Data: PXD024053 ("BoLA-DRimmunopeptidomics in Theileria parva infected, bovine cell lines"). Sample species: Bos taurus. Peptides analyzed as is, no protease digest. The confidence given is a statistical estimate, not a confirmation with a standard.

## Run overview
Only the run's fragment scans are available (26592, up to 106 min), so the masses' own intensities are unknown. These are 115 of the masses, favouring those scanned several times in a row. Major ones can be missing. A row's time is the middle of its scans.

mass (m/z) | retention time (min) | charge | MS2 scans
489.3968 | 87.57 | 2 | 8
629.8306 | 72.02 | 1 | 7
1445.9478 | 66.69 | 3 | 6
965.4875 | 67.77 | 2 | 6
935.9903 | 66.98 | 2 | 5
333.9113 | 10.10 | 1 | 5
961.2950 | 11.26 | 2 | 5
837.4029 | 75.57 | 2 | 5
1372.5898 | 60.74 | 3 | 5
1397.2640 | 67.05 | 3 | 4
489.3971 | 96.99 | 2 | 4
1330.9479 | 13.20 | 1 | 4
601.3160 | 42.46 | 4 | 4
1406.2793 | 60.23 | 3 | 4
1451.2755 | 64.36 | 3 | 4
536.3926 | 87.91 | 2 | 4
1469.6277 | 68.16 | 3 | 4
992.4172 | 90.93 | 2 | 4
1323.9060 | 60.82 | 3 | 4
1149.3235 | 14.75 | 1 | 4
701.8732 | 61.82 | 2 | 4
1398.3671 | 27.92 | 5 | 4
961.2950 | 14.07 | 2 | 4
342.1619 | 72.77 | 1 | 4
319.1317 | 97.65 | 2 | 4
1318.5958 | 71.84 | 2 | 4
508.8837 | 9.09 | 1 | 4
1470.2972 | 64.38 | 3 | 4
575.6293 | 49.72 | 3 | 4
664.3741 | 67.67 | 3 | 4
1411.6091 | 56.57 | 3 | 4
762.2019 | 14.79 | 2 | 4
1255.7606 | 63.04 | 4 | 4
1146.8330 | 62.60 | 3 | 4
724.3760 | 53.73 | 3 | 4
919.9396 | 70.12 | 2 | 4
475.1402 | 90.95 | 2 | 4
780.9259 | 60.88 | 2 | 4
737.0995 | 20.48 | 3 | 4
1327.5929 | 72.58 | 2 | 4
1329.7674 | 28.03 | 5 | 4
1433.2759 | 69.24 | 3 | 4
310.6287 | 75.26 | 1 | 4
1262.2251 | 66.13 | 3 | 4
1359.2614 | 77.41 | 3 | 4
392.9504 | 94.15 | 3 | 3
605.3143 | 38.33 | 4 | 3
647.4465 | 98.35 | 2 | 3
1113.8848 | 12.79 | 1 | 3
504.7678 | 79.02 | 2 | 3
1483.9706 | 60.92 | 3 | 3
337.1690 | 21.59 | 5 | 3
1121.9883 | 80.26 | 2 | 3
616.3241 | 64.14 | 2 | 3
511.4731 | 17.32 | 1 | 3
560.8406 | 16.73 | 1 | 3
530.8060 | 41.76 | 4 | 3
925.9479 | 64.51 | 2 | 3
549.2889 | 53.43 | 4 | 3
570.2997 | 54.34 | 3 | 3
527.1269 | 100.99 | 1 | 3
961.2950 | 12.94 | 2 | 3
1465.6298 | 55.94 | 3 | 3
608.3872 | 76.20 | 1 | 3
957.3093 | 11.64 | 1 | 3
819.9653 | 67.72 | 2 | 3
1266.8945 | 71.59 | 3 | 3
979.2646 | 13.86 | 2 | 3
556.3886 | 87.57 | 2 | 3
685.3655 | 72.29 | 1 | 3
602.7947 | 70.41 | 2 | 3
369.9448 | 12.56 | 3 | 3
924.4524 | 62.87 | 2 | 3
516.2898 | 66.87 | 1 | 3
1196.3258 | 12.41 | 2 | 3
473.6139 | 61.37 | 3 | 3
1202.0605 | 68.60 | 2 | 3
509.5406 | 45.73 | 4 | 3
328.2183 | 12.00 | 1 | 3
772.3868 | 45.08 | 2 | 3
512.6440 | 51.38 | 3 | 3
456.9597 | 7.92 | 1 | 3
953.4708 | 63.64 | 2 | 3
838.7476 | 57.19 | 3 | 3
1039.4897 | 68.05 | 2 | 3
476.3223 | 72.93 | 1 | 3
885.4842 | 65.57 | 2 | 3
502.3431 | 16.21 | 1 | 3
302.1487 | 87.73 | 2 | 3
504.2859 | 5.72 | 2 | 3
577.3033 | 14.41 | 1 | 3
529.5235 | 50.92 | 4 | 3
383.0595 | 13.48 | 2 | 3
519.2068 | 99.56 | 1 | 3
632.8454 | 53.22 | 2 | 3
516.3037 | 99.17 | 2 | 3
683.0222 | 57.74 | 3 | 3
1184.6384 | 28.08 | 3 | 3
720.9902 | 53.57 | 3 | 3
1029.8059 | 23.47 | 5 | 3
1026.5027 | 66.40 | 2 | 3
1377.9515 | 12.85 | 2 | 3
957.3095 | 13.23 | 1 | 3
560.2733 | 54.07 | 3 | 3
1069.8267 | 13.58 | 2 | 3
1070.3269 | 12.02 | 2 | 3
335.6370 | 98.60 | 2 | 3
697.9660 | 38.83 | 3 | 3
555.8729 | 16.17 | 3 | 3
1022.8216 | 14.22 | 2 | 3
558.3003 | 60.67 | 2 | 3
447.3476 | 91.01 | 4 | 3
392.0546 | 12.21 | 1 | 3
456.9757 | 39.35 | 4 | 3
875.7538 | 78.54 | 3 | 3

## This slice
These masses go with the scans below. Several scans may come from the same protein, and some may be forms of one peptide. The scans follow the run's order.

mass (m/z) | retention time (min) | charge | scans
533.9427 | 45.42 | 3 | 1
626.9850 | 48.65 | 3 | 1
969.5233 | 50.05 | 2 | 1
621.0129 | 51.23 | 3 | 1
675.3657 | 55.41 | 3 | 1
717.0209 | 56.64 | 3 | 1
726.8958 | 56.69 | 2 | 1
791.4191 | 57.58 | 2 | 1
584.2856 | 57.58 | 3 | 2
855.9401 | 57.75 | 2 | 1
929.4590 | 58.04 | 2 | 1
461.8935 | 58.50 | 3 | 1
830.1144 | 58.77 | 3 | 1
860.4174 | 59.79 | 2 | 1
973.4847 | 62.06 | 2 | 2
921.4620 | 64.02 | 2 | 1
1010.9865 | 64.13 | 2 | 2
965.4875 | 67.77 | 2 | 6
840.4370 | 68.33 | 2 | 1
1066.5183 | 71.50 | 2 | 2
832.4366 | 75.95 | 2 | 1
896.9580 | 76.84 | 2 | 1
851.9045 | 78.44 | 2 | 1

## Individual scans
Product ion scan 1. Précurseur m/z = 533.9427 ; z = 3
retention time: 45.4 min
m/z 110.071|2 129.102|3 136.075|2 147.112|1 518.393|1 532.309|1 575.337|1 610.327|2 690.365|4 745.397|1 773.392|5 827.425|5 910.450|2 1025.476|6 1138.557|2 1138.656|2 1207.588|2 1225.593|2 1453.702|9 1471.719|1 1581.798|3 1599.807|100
Peptide candidates:
1. [-17.0265]-QRGLTAYHDISLDK	near certain, 99%
Source protein: Integral membrane protein 2C (ITM2C, A2VDN0)
Ion assignments: Imm-H (110.07), y1-H2O (129.10), Imm-Y (136.08), y1 (147.11), y5 (575.34), b6 (610.33), y6 (690.37), a7 (745.40), b7 (773.39), y7 (827.43), b8 (910.45), b9 (1025.48), b10 (1138.56), b11-H2O (1207.59), b11 (1225.59), b13 (1453.70), precursor (1599.81)

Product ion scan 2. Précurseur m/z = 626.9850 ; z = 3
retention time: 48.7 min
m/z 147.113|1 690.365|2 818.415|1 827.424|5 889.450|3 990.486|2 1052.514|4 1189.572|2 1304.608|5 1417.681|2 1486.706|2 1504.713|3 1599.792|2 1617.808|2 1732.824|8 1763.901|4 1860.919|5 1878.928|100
Compared with scan 1, the neutral mass is about 279.13 Da heavier. The peaks in common include that scan's y1, y6 and y7. Moved by the same mass: that scan's b6 to 889.45 (b8 here), b7 to 1052.51 (b9 here), b8 to 1189.57 (b10 here), b9 to 1304.61 (b11 here), b10 to 1417.68 (b12 here).
Peptide candidates:
1. DFQRGLTAYHDISLDK	near certain, 99%
Source protein: Integral membrane protein 2C (ITM2C, A2VDN0)
Ion assignments: y1 (147.11), y6 (690.37), b7 (818.42), y7 (827.42), b8 (889.45), y8 (990.49), b9 (1052.51), b10 (1189.57), b11 (1304.61), b12 (1417.68), b13-H2O (1486.71), b13 (1504.71), b14-H2O (1599.79), b14 (1617.81), b15 (1732.82), y15 (1763.90), precursor (1878.93)

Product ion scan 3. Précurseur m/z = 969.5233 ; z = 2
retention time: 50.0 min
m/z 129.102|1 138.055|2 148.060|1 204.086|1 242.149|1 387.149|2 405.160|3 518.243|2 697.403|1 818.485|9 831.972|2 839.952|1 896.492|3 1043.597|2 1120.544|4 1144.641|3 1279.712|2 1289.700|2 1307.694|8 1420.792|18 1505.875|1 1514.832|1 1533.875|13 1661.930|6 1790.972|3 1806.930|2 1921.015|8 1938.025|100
Peptide candidates:
1. VKRGTYLPQTYIIQEE	near certain, 99%
Source protein: Integral membrane protein 2C (ITM2C, A2VDN0)
Ion assignments: y1 (148.06), y3-H2O (387.15), y3 (405.16), y4 (518.24), b7 (818.49), b9 (1043.60), y9 (1120.54), b10 (1144.64), a11 (1279.71), b11-H2O (1289.70), b11 (1307.69), b12 (1420.79), a13 (1505.88), b13 (1533.88), b14 (1661.93), b15 (1790.97), precursor (1938.03)

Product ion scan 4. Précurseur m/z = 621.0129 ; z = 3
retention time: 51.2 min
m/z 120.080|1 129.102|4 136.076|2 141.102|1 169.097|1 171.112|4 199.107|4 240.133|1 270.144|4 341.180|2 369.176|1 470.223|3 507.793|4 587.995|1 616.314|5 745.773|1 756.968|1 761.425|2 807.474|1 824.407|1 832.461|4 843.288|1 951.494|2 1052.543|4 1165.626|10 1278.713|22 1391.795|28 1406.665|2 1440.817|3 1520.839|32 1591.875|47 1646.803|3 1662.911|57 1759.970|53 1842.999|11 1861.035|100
Peptide candidates:
1. TPAAEILLTPAREERPP	near certain, 99%
Source protein: Integral membrane protein 2C (ITM2C, A2VDN0)
Ion assignments: int. PA-CO (141.10), int. PA (169.10), a2 (171.11), b2 (199.11), int. PAA (240.13), b3 (270.14), b4 (341.18), int. PAAE (369.18), b5 (470.22), y8 (951.49), y9 (1052.54), y10 (1165.63), y11 (1278.71), y12 (1391.80), y13 (1520.84), y14 (1591.88), y15 (1662.91), y16 (1759.97)

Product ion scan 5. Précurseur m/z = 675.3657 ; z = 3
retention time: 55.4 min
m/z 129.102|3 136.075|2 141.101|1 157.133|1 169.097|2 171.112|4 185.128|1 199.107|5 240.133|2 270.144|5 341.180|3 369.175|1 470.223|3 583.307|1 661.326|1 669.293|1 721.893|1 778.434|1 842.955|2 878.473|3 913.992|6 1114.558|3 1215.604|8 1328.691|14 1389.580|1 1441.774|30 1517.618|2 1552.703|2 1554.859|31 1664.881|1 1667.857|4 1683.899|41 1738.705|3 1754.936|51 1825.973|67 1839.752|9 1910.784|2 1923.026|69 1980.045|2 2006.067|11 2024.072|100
Compared with scan 4, this peptide measures about 163.06 Da heavier. The peaks in common include scan 4's b2, b3, b4 and b5. Moved by the same mass: scan 4's y8 to 1114.56 (y9 here), y9 to 1215.60 (y10 here), y10 to 1328.69 (y11 here), y11 to 1441.77 (y12 here), y12 to 1554.86 (y13 here).
Peptide candidates:
1. TPAAEILLTPAREERPPY	near certain, 99%
Source protein: Integral membrane protein 2C (ITM2C, A2VDN0)
Ion assignments: Imm-Y (136.08), int. PA-CO (141.10), int. PA (169.10), a2 (171.11), b2 (199.11), int. PAA (240.13), b3 (270.14), b4 (341.18), int. PAAE (369.18), b5 (470.22), b6 (583.31), y5 (661.33), y9 (1114.56), y10 (1215.60), y11 (1328.69), y12 (1441.77), y13 (1554.86), y14 (1683.90), y15 (1754.94), y16 (1825.97), y17 (1923.03), precursor (2024.07)

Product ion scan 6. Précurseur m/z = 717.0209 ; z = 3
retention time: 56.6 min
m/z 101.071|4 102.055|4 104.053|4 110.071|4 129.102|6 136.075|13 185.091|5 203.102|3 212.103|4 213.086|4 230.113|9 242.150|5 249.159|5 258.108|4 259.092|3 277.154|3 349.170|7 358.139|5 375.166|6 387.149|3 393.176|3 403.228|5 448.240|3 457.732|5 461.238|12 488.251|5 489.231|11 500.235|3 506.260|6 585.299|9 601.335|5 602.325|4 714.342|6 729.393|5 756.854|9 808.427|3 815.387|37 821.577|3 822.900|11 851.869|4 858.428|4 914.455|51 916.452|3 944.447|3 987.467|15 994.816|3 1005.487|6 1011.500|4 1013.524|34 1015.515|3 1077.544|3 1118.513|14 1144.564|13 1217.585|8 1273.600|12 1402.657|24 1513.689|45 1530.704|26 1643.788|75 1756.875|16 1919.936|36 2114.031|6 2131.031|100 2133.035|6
Peptide candidates:
1. QTYIIQEEMVVTEHVSDK	near certain, 99%
Source protein: Integral membrane protein 2C (ITM2C, A2VDN0)
Ion assignments: a1 (101.07), Imm-E (102.06), Imm-M (104.05), Imm-H (110.07), y1-H2O (129.10), Imm-Y (136.08), b2-H2O (212.10), b2-NH3 (213.09), b2 (230.11), int. IQ (242.15), int. YI-CO (249.16), int. QE (258.11), int. EE (259.09), int. YI (277.15), y3 (349.17), b3-H2O (375.17), int. QEE (387.15), b3 (393.18), y4 (448.24), y8++ (457.73), b4-H2O (488.25), b4-NH3 (489.23), int. IQEE (500.24), b4 (506.26), y5 (585.30), b5-H2O (601.34), y6 (714.34), b6-H2O (729.39), y13-H2O++ (756.85), y7 (815.39), b7-H2O (858.43), y8 (914.46), b8-H2O (987.47), b8 (1005.49), y9 (1013.52), b9-H2O (1118.51), y10 (1144.56), b10-H2O (1217.59), y11 (1273.60), y12 (1402.66), y13-NH3 (1513.69), y13 (1530.70), y14 (1643.79), y15 (1756.88), y16 (1919.94)

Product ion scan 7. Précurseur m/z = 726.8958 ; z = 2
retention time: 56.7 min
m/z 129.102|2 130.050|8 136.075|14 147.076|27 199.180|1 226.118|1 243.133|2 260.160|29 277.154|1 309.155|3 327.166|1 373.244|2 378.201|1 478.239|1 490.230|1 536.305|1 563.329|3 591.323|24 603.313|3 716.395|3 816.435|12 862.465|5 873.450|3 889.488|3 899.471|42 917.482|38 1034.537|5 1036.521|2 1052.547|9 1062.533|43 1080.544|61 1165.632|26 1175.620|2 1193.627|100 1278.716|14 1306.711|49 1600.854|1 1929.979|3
Peptide candidates:
1. RGTYLPQTYIIQ	near certain, 99%
Source protein: Integral membrane protein 2C (ITM2C, A2VDN0)
Ion assignments: y1-NH3 (130.05), Imm-Y (136.08), y1 (147.08), int. PQ (226.12), y2-NH3 (243.13), y2 (260.16), int. YL (277.15), int. PQT-H2O (309.16), int. PQT (327.17), y3 (373.24), int. TYL (378.20), b4 (478.24), int. PQTY (490.23), y4 (536.31), a5 (563.33), b5 (591.32), int. PQTYI (603.31), int. PQTYII (716.40), b7 (816.44), y7 (862.47), a8 (889.49), b8-H2O (899.47), b8 (917.48), a9 (1052.55), b9-H2O (1062.53), b9 (1080.54), a10 (1165.63), b10-H2O (1175.62), b10 (1193.63), a11 (1278.72), b11 (1306.71)

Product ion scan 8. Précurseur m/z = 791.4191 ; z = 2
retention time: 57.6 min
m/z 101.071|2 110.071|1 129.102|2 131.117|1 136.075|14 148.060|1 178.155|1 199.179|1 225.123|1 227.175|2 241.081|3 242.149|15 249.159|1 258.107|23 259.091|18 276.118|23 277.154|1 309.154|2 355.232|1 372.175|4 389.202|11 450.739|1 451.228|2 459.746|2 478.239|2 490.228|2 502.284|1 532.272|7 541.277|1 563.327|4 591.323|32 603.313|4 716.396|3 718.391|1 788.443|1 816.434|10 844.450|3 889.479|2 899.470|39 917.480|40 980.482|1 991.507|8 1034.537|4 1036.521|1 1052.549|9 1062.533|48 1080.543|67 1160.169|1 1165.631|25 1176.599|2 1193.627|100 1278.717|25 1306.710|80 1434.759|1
Compared with scan 7, this peptide measures about 129.05 Da heavier. The peaks in common include that scan's b4, b5, b7, b8, b9, b10 and b11. Shifted by that mass: that scan's y1 to 276.12 (y2 here), y2 to 389.20 (y3 here), y3 to 502.28 (y4 here), y7 to 991.51 (y8 here).
Peptide candidates:
1. RGTYLPQTYIIQE	near certain, 99%
Source protein: Integral membrane protein 2C (ITM2C, A2VDN0)
Ion assignments: Imm-Q (101.07), Imm-Y (136.08), y1 (148.06), int. II-CO (199.18), int. II (227.18), int. IQ (242.15), int. YL-CO (249.16), y2-H2O (258.11), y2-NH3 (259.09), y2 (276.12), int. YL (277.15), int. IIQ (355.23), y3-NH3 (372.18), y3 (389.20), b4 (478.24), int. PQTY (490.23), y4 (502.28), a5 (563.33), b5 (591.32), int. PQTYI (603.31), int. PQTYII (716.40), a7 (788.44), b7 (816.43), a8 (889.48), b8-H2O (899.47), b8 (917.48), y8 (991.51), a9 (1052.55), b9-H2O (1062.53), b9 (1080.54), a10 (1165.63), b10-NH3 (1176.60), b10 (1193.63), a11 (1278.72), b11 (1306.71), b12 (1434.76)

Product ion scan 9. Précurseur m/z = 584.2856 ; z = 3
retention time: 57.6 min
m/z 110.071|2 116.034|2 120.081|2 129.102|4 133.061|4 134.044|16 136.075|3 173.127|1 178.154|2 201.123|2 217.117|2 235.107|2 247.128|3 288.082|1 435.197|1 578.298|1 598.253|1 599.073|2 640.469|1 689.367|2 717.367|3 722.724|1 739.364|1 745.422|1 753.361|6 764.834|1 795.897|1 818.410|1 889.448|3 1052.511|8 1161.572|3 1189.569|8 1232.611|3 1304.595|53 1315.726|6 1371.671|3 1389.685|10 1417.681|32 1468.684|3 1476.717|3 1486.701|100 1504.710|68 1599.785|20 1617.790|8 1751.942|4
Compared with scan 2, the neutral mass is about 128.10 Da lighter. The peaks in common include that scan's b7, b8, b9, b10, b11, b12, b13 and b14.
Peptide candidates:
1. DFQRGLTAYHDISLD	near certain, 99%
Source protein: Integral membrane protein 2C (ITM2C, A2VDN0)
Ion assignments: Imm-H (110.07), y1-H2O (116.03), Imm-F (120.08), y1 (134.04), Imm-Y (136.08), int. IS-CO (173.13), int. IS (201.12), a2 (235.11), y2 (247.13), a6 (689.37), b6 (717.37), b7 (818.41), b8 (889.45), b9 (1052.51), a10 (1161.57), b10 (1189.57), b11 (1304.60), a12 (1389.69), b12 (1417.68), a13 (1476.72), b13-H2O (1486.70), b13 (1504.71), b14-H2O (1599.79), b14 (1617.79)

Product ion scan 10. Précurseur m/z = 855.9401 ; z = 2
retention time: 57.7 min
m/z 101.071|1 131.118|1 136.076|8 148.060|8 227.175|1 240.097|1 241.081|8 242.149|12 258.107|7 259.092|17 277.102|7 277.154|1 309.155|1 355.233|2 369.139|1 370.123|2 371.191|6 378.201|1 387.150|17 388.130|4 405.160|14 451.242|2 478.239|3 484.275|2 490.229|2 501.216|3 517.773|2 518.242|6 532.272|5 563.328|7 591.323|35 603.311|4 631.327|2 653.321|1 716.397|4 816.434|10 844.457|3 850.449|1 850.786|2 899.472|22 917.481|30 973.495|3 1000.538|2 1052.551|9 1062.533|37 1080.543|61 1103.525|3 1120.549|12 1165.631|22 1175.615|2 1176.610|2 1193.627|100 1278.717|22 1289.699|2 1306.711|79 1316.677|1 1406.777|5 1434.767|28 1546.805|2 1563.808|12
Against scan 8, this peptide measures about 129.04 Da heavier. Recurring here: that scan's b5, b7, b8, b9, b10, b11, b12 and y1. Moved by the same mass: scan 8's y2 to 405.16 (y3 here), y3 to 518.24 (y4 here), y4 to 631.33 (y5 here), y8 to 1120.55 (y9 here).
Peptide candidates:
1. RGTYLPQTYIIQEE	near certain, 99%
Source protein: Integral membrane protein 2C (ITM2C, A2VDN0)
Ion assignments: Imm-Q (101.07), Imm-Y (136.08), y1 (148.06), int. II (227.18), int. QE-H2O (240.10), int. IQ (242.15), int. QE (258.11), y2-H2O (259.09), y2 (277.10), int. YL (277.15), int. IIQ (355.23), int. IQE (371.19), int. TYL (378.20), y3-H2O (387.15), y3-NH3 (388.13), y3 (405.16), b4 (478.24), int. IIQE (484.28), int. PQTY (490.23), y4-NH3 (501.22), y4 (518.24), a5 (563.33), b5 (591.32), int. PQTYI (603.31), y5 (631.33), int. PQTYII (716.40), b7 (816.43), b8-H2O (899.47), b8 (917.48), a9 (1052.55), b9-H2O (1062.53), b9 (1080.54), y9-NH3 (1103.53), y9 (1120.55), a10 (1165.63), b10-H2O (1175.62), b10-NH3 (1176.61), b10 (1193.63), a11 (1278.72), b11 (1306.71), a12 (1406.78), b12 (1434.77), b13 (1563.81)

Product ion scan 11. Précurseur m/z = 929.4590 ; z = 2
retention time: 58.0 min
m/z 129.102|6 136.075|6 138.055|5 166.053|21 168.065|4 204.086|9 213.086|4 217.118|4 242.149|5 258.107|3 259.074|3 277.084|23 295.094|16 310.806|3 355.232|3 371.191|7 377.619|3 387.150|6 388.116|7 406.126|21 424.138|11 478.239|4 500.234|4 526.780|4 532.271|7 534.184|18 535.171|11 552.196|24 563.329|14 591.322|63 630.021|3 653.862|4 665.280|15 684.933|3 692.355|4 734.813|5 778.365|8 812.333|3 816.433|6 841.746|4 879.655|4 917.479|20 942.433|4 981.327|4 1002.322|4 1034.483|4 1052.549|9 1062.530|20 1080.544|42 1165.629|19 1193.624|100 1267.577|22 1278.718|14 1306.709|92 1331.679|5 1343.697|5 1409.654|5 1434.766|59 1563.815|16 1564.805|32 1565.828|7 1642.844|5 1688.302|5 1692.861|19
Relative to scan 10, the neutral mass is about 147.04 Da heavier. Shared peaks include scan 10's b5, b7, b8, b9, b10, b11, b12 and b13. Shifted by that mass: scan 10's y1 to 295.09 (y2 here), y2 to 424.14 (y3 here), y3 to 552.20 (y4 here), y4 to 665.28 (y5 here), y5 to 778.37 (y6 here).
Peptide candidates:
1. RGTYLPQTYIIQEEM[+15.9949]	near certain, 99%
Source protein: Integral membrane protein 2C (ITM2C, A2VDN0)
Ion assignments: Imm-Y (136.08), y1 (166.05), int. IQ (242.15), int. QE (258.11), y2-H2O (277.08), y2 (295.09), int. IIQ (355.23), int. IQE (371.19), int. QEE (387.15), y3-H2O (406.13), y3 (424.14), b4 (478.24), int. IQEE (500.23), y4-H2O (534.18), y4-NH3 (535.17), y4 (552.20), a5 (563.33), b5 (591.32), b11++ (653.86), y5 (665.28), y6 (778.37), b7 (816.43), b8 (917.48), a9 (1052.55), b9-H2O (1062.53), b9 (1080.54), a10 (1165.63), b10 (1193.62), y10 (1267.58), a11 (1278.72), b11 (1306.71), b12 (1434.77), b13 (1563.82), b14 (1692.86)

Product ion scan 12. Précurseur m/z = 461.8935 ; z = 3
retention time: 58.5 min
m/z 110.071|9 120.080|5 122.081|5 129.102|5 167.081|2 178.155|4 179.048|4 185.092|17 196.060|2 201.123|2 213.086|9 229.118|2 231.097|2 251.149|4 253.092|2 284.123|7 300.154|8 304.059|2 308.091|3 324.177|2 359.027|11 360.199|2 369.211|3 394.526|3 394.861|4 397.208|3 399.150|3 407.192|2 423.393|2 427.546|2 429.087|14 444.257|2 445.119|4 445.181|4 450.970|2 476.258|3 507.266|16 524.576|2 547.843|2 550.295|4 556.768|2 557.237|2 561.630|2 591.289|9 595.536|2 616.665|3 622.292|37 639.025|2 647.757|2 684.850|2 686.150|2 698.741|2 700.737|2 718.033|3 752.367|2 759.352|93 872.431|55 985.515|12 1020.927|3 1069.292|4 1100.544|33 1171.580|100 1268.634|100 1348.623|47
Peptide candidates:
1. DPADIIHDFQRG	near certain, 99%
Source protein: Integral membrane protein 2C (ITM2C, A2VDN0)
Ion assignments: Imm-H (110.07), Imm-F (120.08), a2 (185.09), int. DI-CO (201.12), b2 (213.09), int. DI (229.12), int. IH (251.15), int. HD (253.09), b3 (284.12), int. ADI (300.15), y3 (360.20), int. PADI (397.21), b4 (399.15), y4 (507.27), y5 (622.29), y6 (759.35), y7 (872.43), y8 (985.52), y9 (1100.54), y10 (1171.58), y11 (1268.63)

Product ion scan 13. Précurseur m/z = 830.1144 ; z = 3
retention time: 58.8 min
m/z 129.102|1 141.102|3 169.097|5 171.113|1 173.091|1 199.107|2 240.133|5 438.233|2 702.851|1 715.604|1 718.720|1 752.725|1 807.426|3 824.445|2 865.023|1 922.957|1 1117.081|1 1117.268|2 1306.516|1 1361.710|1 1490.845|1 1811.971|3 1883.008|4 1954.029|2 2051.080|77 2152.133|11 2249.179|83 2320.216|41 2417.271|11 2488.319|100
Peptide candidates:
1. APAPTPAAEILLTPAREERPPYQ	very likely, 90%
Source protein: Integral membrane protein 2C (ITM2C, A2VDN0)
Ion assignments: a2 (141.10), b2 (169.10), int. PT-CO (171.11), int. PT (199.11), b3 (240.13), b5 (438.23), y15 (1811.97), y16 (1883.01), y17 (1954.03), y18 (2051.08), y19 (2152.13), y20 (2249.18), y21 (2320.22), y22 (2417.27), precursor (2488.32)

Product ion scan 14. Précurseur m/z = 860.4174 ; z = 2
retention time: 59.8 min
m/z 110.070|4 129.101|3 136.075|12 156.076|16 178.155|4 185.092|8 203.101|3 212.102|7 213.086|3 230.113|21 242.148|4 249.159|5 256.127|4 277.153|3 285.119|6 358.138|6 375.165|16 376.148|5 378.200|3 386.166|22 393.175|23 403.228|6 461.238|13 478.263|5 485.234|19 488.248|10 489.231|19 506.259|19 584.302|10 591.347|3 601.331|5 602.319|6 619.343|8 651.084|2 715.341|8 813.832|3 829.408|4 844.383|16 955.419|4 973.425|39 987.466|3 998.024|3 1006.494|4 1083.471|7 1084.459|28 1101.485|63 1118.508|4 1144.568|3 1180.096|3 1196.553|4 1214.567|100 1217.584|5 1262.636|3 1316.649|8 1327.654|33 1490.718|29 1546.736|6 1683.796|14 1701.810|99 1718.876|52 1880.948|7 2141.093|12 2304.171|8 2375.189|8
Against scan 6, this peptide measures about 429.22 Da lighter. Shared peaks include scan 6's b2, b3 and b4. Shifted by that mass: scan 6's y5 to 156.08 (y1 here), y6 to 285.12 (y2 here), y7 to 386.17 (y3 here), y8 to 485.23 (y4 here), y9 to 584.30 (y5 here).
Peptide candidates:
1. QTYIIQEEMVVTEH	near certain, 99%
Source protein: Integral membrane protein 2C (ITM2C, A2VDN0)
Ion assignments: Imm-H (110.07), Imm-Y (136.08), y1 (156.08), b2-H2O (212.10), b2-NH3 (213.09), b2 (230.11), int. IQ (242.15), int. YI-CO (249.16), int. YI (277.15), y2 (285.12), b3-H2O (375.17), b3-NH3 (376.15), int. TYI (378.20), y3 (386.17), b3 (393.18), a4 (478.26), y4 (485.23), b4-H2O (488.25), b4-NH3 (489.23), b4 (506.26), y5 (584.30), a5 (591.35), b5-H2O (601.33), b5-NH3 (602.32), b5 (619.34), y6 (715.34), y7 (844.38), y8-H2O (955.42), y8 (973.43), b8-H2O (987.47), y9-H2O (1083.47), y9-NH3 (1084.46), y9 (1101.49), b9-H2O (1118.51), y10-H2O (1196.55), y10 (1214.57), b10-H2O (1217.58), b11-H2O (1316.65), y11 (1327.65), y12 (1490.72), b13-H2O (1546.74)

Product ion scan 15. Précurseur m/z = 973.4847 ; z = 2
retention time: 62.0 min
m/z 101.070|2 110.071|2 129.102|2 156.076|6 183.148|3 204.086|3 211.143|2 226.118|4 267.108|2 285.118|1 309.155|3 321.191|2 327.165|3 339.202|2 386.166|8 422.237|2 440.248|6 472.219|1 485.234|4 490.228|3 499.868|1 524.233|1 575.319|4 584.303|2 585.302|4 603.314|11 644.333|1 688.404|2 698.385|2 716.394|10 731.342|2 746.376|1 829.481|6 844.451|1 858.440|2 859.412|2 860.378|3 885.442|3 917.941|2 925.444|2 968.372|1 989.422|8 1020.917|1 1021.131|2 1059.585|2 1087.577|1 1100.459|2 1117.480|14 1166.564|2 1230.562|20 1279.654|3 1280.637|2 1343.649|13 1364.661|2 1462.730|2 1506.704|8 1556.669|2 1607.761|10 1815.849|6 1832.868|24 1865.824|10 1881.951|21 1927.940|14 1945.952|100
Compared with scan 14, this peptide measures about 226.13 Da heavier. The peaks in common include that scan's y1, y2, y3, y4 and y5.
Peptide candidates:
1. LPQTYIIQEEM[+15.9949]VVTEH	near certain, 99%
Source protein: Integral membrane protein 2C (ITM2C, A2VDN0)
Ion assignments: Imm-Q (101.07), Imm-H (110.07), y1 (156.08), a2 (183.15), b2 (211.14), int. PQ (226.12), y2-H2O (267.11), y2 (285.12), int. PQT-H2O (309.16), b3-H2O (321.19), int. PQT (327.17), b3 (339.20), y3 (386.17), b4-H2O (422.24), b4 (440.25), y4 (485.23), int. PQTY (490.23), a5 (575.32), y5 (584.30), b5-H2O (585.30), b5 (603.31), a6 (688.40), b6-H2O (698.39), b6 (716.39), y6 (731.34), b7 (829.48), y14-H2O++ (859.41), y7 (860.38), y8 (989.42), y9-NH3 (1100.46), y9 (1117.48), y10-CH4SO (1166.56), y10 (1230.56), y11-CH4SO (1279.65), y11 (1343.65), y12 (1506.70), y13 (1607.76), y15-NH3 (1815.85), y15 (1832.87), precursor (1945.95)

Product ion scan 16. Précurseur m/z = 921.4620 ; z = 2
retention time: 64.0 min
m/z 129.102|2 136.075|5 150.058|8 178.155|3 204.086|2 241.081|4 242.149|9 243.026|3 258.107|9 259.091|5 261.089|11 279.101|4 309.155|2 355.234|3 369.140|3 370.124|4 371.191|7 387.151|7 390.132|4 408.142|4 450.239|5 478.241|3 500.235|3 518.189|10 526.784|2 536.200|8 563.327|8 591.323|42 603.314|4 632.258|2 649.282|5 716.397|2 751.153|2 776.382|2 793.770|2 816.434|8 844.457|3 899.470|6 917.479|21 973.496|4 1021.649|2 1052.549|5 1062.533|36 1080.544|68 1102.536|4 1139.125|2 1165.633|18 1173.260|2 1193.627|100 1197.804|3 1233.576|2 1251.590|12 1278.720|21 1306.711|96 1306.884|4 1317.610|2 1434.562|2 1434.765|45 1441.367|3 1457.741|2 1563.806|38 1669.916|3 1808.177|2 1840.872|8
Compared with scan 11, the neutral mass is about 15.99 Da lighter. Shared peaks include scan 11's b5, b7, b8, b9, b10, b11, b12 and b13. Moved by the same mass: scan 11's y1 to 150.06, y2 to 279.10, y3 to 408.14, y4 to 536.20, y5 to 649.28.
Peptide candidates:
1. RGTYLPQTYIIQEEM	near certain, 99%
Source protein: Integral membrane protein 2C (ITM2C, A2VDN0)
Ion assignments: Imm-Y (136.08), y1 (150.06), int. EE-H2O (241.08), int. IQ (242.15), int. QE (258.11), int. EE (259.09), y2-H2O (261.09), y2 (279.10), int. IIQ (355.23), int. QEE-H2O (369.14), int. IQE (371.19), int. QEE (387.15), y3-H2O (390.13), y3 (408.14), b8-H2O++ (450.24), b4 (478.24), int. IQEE (500.24), y4-H2O (518.19), y4 (536.20), a5 (563.33), b5 (591.32), int. PQTYI (603.31), y5-NH3 (632.26), y5 (649.28), int. PQTYII (716.40), b7 (816.43), b8-H2O (899.47), b8 (917.48), a9 (1052.55), b9-H2O (1062.53), b9 (1080.54), a10 (1165.63), b10 (1193.63), y10-H2O (1233.58), y10 (1251.59), a11 (1278.72), b11 (1306.71), b12 (1434.77), b13 (1563.81)

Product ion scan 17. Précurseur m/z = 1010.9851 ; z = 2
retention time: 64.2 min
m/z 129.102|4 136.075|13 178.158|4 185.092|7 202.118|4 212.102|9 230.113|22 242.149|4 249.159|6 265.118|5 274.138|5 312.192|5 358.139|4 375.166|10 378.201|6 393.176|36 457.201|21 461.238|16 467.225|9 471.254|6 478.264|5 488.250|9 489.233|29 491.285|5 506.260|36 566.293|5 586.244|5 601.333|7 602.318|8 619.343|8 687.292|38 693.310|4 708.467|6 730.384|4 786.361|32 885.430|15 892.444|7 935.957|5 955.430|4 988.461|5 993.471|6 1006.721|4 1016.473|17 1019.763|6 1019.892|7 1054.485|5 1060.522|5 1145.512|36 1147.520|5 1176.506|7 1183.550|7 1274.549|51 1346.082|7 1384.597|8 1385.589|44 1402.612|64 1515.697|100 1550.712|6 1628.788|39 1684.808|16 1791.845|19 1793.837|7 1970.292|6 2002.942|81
Against scan 6, the neutral mass is about 128.09 Da lighter. The peaks in common include scan 6's b2, b3 and b4. Moved by the same mass: that scan's y5 to 457.20 (y4 here), y6 to 586.24 (y5 here), y7 to 687.29 (y6 here), y8 to 786.36 (y7 here), y9 to 885.43 (y8 here).
Peptide candidates:
1. QTYIIQEEMVVTEHVSD	near certain, 99%
Source protein: Integral membrane protein 2C (ITM2C, A2VDN0)
Ion assignments: Imm-Y (136.08), a2 (202.12), b2-H2O (212.10), b2 (230.11), int. IQ (242.15), int. TY (265.12), b3-H2O (375.17), int. TYI (378.20), b3 (393.18), y4 (457.20), int. VTEH (467.23), a4 (478.26), b4-H2O (488.25), b4-NH3 (489.23), int. TYII (491.29), b4 (506.26), y5 (586.24), b5-H2O (601.33), b5-NH3 (602.32), b5 (619.34), y6 (687.29), y7 (786.36), y8 (885.43), b8-NH3 (988.46), y9 (1016.47), y10 (1145.51), y11 (1274.55), y12-H2O (1384.60), y12-NH3 (1385.59), y12 (1402.61), y13 (1515.70), y14 (1628.79), y15 (1791.85)

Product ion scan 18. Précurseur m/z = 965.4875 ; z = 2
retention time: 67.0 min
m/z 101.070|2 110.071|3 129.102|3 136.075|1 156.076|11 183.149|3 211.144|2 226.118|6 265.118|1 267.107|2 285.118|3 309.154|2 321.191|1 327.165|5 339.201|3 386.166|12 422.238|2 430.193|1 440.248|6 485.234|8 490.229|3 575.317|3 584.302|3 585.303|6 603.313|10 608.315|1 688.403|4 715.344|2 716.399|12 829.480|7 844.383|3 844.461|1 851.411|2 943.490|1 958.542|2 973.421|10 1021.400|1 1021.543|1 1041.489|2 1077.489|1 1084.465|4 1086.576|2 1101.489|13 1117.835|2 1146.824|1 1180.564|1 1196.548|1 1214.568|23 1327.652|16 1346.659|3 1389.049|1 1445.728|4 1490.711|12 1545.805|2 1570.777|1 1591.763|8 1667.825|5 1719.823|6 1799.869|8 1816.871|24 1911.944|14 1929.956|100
Relative to scan 15, the neutral mass is about 15.99 Da lighter. Shared peaks include scan 15's b5, b6, b7, y1, y2, y3, y4 and y5. Shifted by that mass: that scan's y6 to 715.34, y7 to 844.38, y8 to 973.42, y9 to 1101.49, y10 to 1214.57.
Peptide candidates:
1. LPQTYIIQEEMVVTEH	near certain, 99%
Source protein: Integral membrane protein 2C (ITM2C, A2VDN0)
Ion assignments: Imm-Q (101.07), Imm-H (110.07), Imm-Y (136.08), y1 (156.08), a2 (183.15), b2 (211.14), int. PQ (226.12), int. TY (265.12), y2-H2O (267.11), y2 (285.12), int. PQT-H2O (309.15), b3-H2O (321.19), int. PQT (327.17), b3 (339.20), y3 (386.17), b4-H2O (422.24), b4 (440.25), y4 (485.23), int. PQTY (490.23), a5 (575.32), y5 (584.30), b5-H2O (585.30), b5 (603.31), a6 (688.40), y6 (715.34), b6 (716.40), b7 (829.48), y7 (844.38), y14-H2O++ (851.41), y8 (973.42), y9-NH3 (1084.47), b9 (1086.58), y9 (1101.49), y10-H2O (1196.55), y10 (1214.57), y11 (1327.65), b11 (1346.66), b12 (1445.73), y12 (1490.71), y13 (1591.76), y14 (1719.82), y15 (1816.87), precursor (1929.96)

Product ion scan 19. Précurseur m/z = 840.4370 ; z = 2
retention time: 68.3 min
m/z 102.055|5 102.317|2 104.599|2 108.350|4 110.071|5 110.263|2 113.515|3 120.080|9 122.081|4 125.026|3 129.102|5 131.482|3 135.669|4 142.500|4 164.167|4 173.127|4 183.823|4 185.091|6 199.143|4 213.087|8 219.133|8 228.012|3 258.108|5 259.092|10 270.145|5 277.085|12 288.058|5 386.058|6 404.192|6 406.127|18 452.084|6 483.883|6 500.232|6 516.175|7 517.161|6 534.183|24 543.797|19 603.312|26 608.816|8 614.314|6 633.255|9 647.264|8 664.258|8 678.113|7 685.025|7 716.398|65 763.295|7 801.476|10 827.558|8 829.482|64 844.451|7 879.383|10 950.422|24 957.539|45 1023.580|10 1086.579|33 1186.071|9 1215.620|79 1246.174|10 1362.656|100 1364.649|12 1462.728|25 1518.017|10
Compared with scan 15, this peptide measures about 266.10 Da lighter. The peaks in common include that scan's b5, b6 and b7. Moved by the same mass: that scan's y4 to 219.13 (y2 here).
Peptide candidates:
1. LPQTYIIQEEM[+15.9949]VVT	near certain, 98%
Source protein: Integral membrane protein 2C (ITM2C, A2VDN0)
Ion assignments: y1-H2O (102.06), int. VV (199.14), y2 (219.13), int. QE (258.11), int. EE (259.09), int. EM[+15.9949] (277.09), int. EEM[+15.9949] (406.13), int. IQEE (500.23), int. QEEM[+15.9949] (534.18), b5 (603.31), b6 (716.40), b7 (829.48), b8 (957.54), b9 (1086.58), b10 (1215.62), b11 (1362.66)

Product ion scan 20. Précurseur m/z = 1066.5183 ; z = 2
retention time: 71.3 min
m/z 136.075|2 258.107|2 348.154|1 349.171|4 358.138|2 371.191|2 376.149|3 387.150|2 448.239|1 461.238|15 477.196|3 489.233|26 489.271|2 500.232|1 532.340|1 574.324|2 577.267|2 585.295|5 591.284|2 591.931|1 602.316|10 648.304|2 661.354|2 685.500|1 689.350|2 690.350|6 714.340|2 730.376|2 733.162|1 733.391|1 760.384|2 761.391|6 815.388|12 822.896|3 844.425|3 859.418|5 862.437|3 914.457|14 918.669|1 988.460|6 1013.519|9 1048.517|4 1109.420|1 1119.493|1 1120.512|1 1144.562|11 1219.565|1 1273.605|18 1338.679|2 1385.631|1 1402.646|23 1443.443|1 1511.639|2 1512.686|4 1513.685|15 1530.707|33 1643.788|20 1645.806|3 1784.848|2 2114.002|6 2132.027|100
Against scan 6, the neutral mass is about 17.02 Da lighter. The peaks in common include that scan's y7, y8, y9, y10, y11, y12, y13 and y14. Moved by the same mass: that scan's b3 to 376.15, b4 to 489.23, b8 to 988.46.
Peptide candidates:
1. [-17.0265]-QTYIIQEEMVVTEHVSDK	near certain, 99%
Source protein: Integral membrane protein 2C (ITM2C, A2VDN0)
Ion assignments: Imm-Y (136.08), int. QE (258.11), a3 (348.15), y3 (349.17), b3-H2O (358.14), int. IQE (371.19), b3 (376.15), int. QEE (387.15), y4 (448.24), a4 (461.24), b4 (489.23), int. IQEE (500.23), a5 (574.32), y5 (585.30), b5 (602.32), y6 (714.34), b6 (730.38), y7 (815.39), b7 (859.42), y8 (914.46), b8 (988.46), y9 (1013.52), b9 (1119.49), y10 (1144.56), y11 (1273.61), y12-NH3 (1385.63), y12 (1402.65), y13-H2O (1512.69), y13-NH3 (1513.69), y13 (1530.71), y14 (1643.79), precursor (2132.03)

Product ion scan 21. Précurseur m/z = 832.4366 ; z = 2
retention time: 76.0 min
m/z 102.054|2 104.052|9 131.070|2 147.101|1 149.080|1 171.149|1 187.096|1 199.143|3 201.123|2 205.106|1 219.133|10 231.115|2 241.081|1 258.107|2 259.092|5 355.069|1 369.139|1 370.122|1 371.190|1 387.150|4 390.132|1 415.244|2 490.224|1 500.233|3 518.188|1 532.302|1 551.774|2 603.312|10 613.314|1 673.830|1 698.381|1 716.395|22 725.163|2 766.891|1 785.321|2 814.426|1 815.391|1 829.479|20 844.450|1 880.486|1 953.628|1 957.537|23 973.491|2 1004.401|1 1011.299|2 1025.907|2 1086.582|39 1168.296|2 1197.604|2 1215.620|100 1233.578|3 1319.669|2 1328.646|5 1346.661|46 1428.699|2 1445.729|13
Relative to scan 19, the neutral mass is about 16.00 Da lighter. Shared peaks include scan 19's b5, b6, b7, b8, b9, b10 and y2. Moved by the same mass: that scan's b11 to 1346.66.
Peptide candidates:
1. LPQTYIIQEEMVVT	very likely, 95%
2. PLQTYIIQEEMVVT	long shot, 5%
Source protein: Integral membrane protein 2C (ITM2C, A2VDN0)
Ion assignments, taking the likeliest candidate: y1-H2O (102.05), Imm-M (104.05), int. VV-CO (171.15), int. VV (199.14), y2-H2O (201.12), y2 (219.13), int. MV (231.12), int. EE-H2O (241.08), int. QE (258.11), int. EE (259.09), int. QEE-H2O (369.14), int. IQE (371.19), int. QEE (387.15), int. EEM (390.13), int. IQEE (500.23), int. QEEM (518.19), b5 (603.31), b6-H2O (698.38), b6 (716.40), b7 (829.48), b8 (957.54), b9 (1086.58), b10-H2O (1197.60), b10 (1215.62), b11-H2O (1328.65), b11 (1346.66), b12-NH3 (1428.70), b12 (1445.73)

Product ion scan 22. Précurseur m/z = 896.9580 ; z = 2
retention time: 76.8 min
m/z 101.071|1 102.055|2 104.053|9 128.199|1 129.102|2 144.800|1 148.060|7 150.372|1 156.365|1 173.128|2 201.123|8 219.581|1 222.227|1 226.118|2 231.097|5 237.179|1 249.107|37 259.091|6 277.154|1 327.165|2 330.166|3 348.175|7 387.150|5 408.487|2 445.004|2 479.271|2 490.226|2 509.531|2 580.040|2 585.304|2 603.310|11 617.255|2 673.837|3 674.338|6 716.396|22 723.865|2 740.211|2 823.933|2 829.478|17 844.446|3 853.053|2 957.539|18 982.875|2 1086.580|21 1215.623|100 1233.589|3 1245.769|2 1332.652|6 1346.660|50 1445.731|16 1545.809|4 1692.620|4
Relative to scan 21, this peptide measures about 129.04 Da heavier. Shared peaks include that scan's b5, b6, b7, b8, b9, b10, b11 and b12. Moved by the same mass: that scan's y2 to 348.18 (y3 here).
Peptide candidates:
1. LPQTYIIQEEMVVTE	near certain, 98%
Source protein: Integral membrane protein 2C (ITM2C, A2VDN0)
Ion assignments: Imm-Q (101.07), Imm-E (102.06), Imm-M (104.05), y1 (148.06), int. VT-CO (173.13), int. VT (201.12), int. PQ (226.12), y2-H2O (231.10), y2 (249.11), int. EE (259.09), int. YI (277.15), int. PQT (327.17), y3-H2O (330.17), y3 (348.18), int. QEE (387.15), int. PQTY (490.23), b5-H2O (585.30), b5 (603.31), b6 (716.40), b7 (829.48), b8 (957.54), b9 (1086.58), b10 (1215.62), b11 (1346.66), b12 (1445.73)

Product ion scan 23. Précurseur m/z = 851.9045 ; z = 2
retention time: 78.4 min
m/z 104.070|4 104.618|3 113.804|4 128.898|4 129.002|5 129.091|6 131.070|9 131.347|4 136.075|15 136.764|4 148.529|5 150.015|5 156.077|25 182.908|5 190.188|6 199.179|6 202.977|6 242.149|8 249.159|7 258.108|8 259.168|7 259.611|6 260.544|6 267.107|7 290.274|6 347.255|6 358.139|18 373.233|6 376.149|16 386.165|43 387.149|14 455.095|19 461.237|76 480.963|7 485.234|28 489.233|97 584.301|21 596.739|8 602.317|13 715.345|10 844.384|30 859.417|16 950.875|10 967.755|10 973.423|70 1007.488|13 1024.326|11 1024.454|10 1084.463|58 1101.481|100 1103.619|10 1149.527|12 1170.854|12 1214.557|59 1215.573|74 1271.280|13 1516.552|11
Against scan 14, this peptide measures about 17.03 Da lighter. The peaks in common include that scan's y3, y4, y5, y6, y7, y8, y9 and y10. Moved by the same mass: scan 14's b3 to 376.15, b4 to 489.23, b5 to 602.32.
Peptide candidates:
1. [-17.0265]-QTYIIQEEMVVTEH	near certain, 99%
Source protein: Integral membrane protein 2C (ITM2C, A2VDN0)
Ion assignments: Imm-Y (136.08), y1 (156.08), int. IQ (242.15), int. QE (258.11), y2-H2O (267.11), b3-H2O (358.14), b3 (376.15), y3 (386.17), int. QEE (387.15), a4 (461.24), y4 (485.23), b4 (489.23), y5 (584.30), b5 (602.32), y6 (715.35), y7 (844.38), b7 (859.42), y8 (973.42), y9-NH3 (1084.46), y9 (1101.48), y10 (1214.56)

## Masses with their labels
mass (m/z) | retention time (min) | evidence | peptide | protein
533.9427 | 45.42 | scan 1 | [-17.0265]-QRGLTAYHDISLDK | ITM2C
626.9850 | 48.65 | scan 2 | DFQRGLTAYHDISLDK | ITM2C
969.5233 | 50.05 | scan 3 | VKRGTYLPQTYIIQEE | ITM2C
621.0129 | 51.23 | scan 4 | TPAAEILLTPAREERPP | ITM2C
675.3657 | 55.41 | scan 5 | TPAAEILLTPAREERPPY | ITM2C
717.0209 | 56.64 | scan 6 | QTYIIQEEMVVTEHVSDK | ITM2C
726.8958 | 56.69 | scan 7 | RGTYLPQTYIIQ | ITM2C
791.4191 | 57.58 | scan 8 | RGTYLPQTYIIQE | ITM2C
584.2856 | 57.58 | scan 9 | DFQRGLTAYHDISLD | ITM2C
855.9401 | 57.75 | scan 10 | RGTYLPQTYIIQEE | ITM2C
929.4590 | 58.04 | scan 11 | RGTYLPQTYIIQEEM[+15.9949] | ITM2C
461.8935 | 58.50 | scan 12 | DPADIIHDFQRG | ITM2C
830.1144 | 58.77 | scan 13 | APAPTPAAEILLTPAREERPPYQ | ITM2C
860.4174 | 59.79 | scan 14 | QTYIIQEEMVVTEH | ITM2C
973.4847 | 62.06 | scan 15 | LPQTYIIQEEM[+15.9949]VVTEH | ITM2C
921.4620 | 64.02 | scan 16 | RGTYLPQTYIIQEEM | ITM2C
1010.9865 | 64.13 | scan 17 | QTYIIQEEMVVTEHVSD | ITM2C
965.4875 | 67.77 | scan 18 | LPQTYIIQEEMVVTEH | ITM2C
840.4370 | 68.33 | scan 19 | LPQTYIIQEEM[+15.9949]VVT | ITM2C
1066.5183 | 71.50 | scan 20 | [-17.0265]-QTYIIQEEMVVTEHVSDK | ITM2C
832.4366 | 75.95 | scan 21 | LPQTYIIQEEMVVT | ITM2C
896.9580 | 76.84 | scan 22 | LPQTYIIQEEMVVTE | ITM2C
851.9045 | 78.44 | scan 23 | [-17.0265]-QTYIIQEEMVVTEH | ITM2C

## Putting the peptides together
- Scans 1, 2, 3, 4, 5, 6, 7, 8, 9, 10, 11, 12, 13, 14, 15, 16, 17, 18, 19, 20, 21, 22 and 23: 18 peptides of Integral membrane protein 2C (ITM2C, A2VDN0). These scans cover residues 29-51, 144-166 and 190-215 of its 271 residues.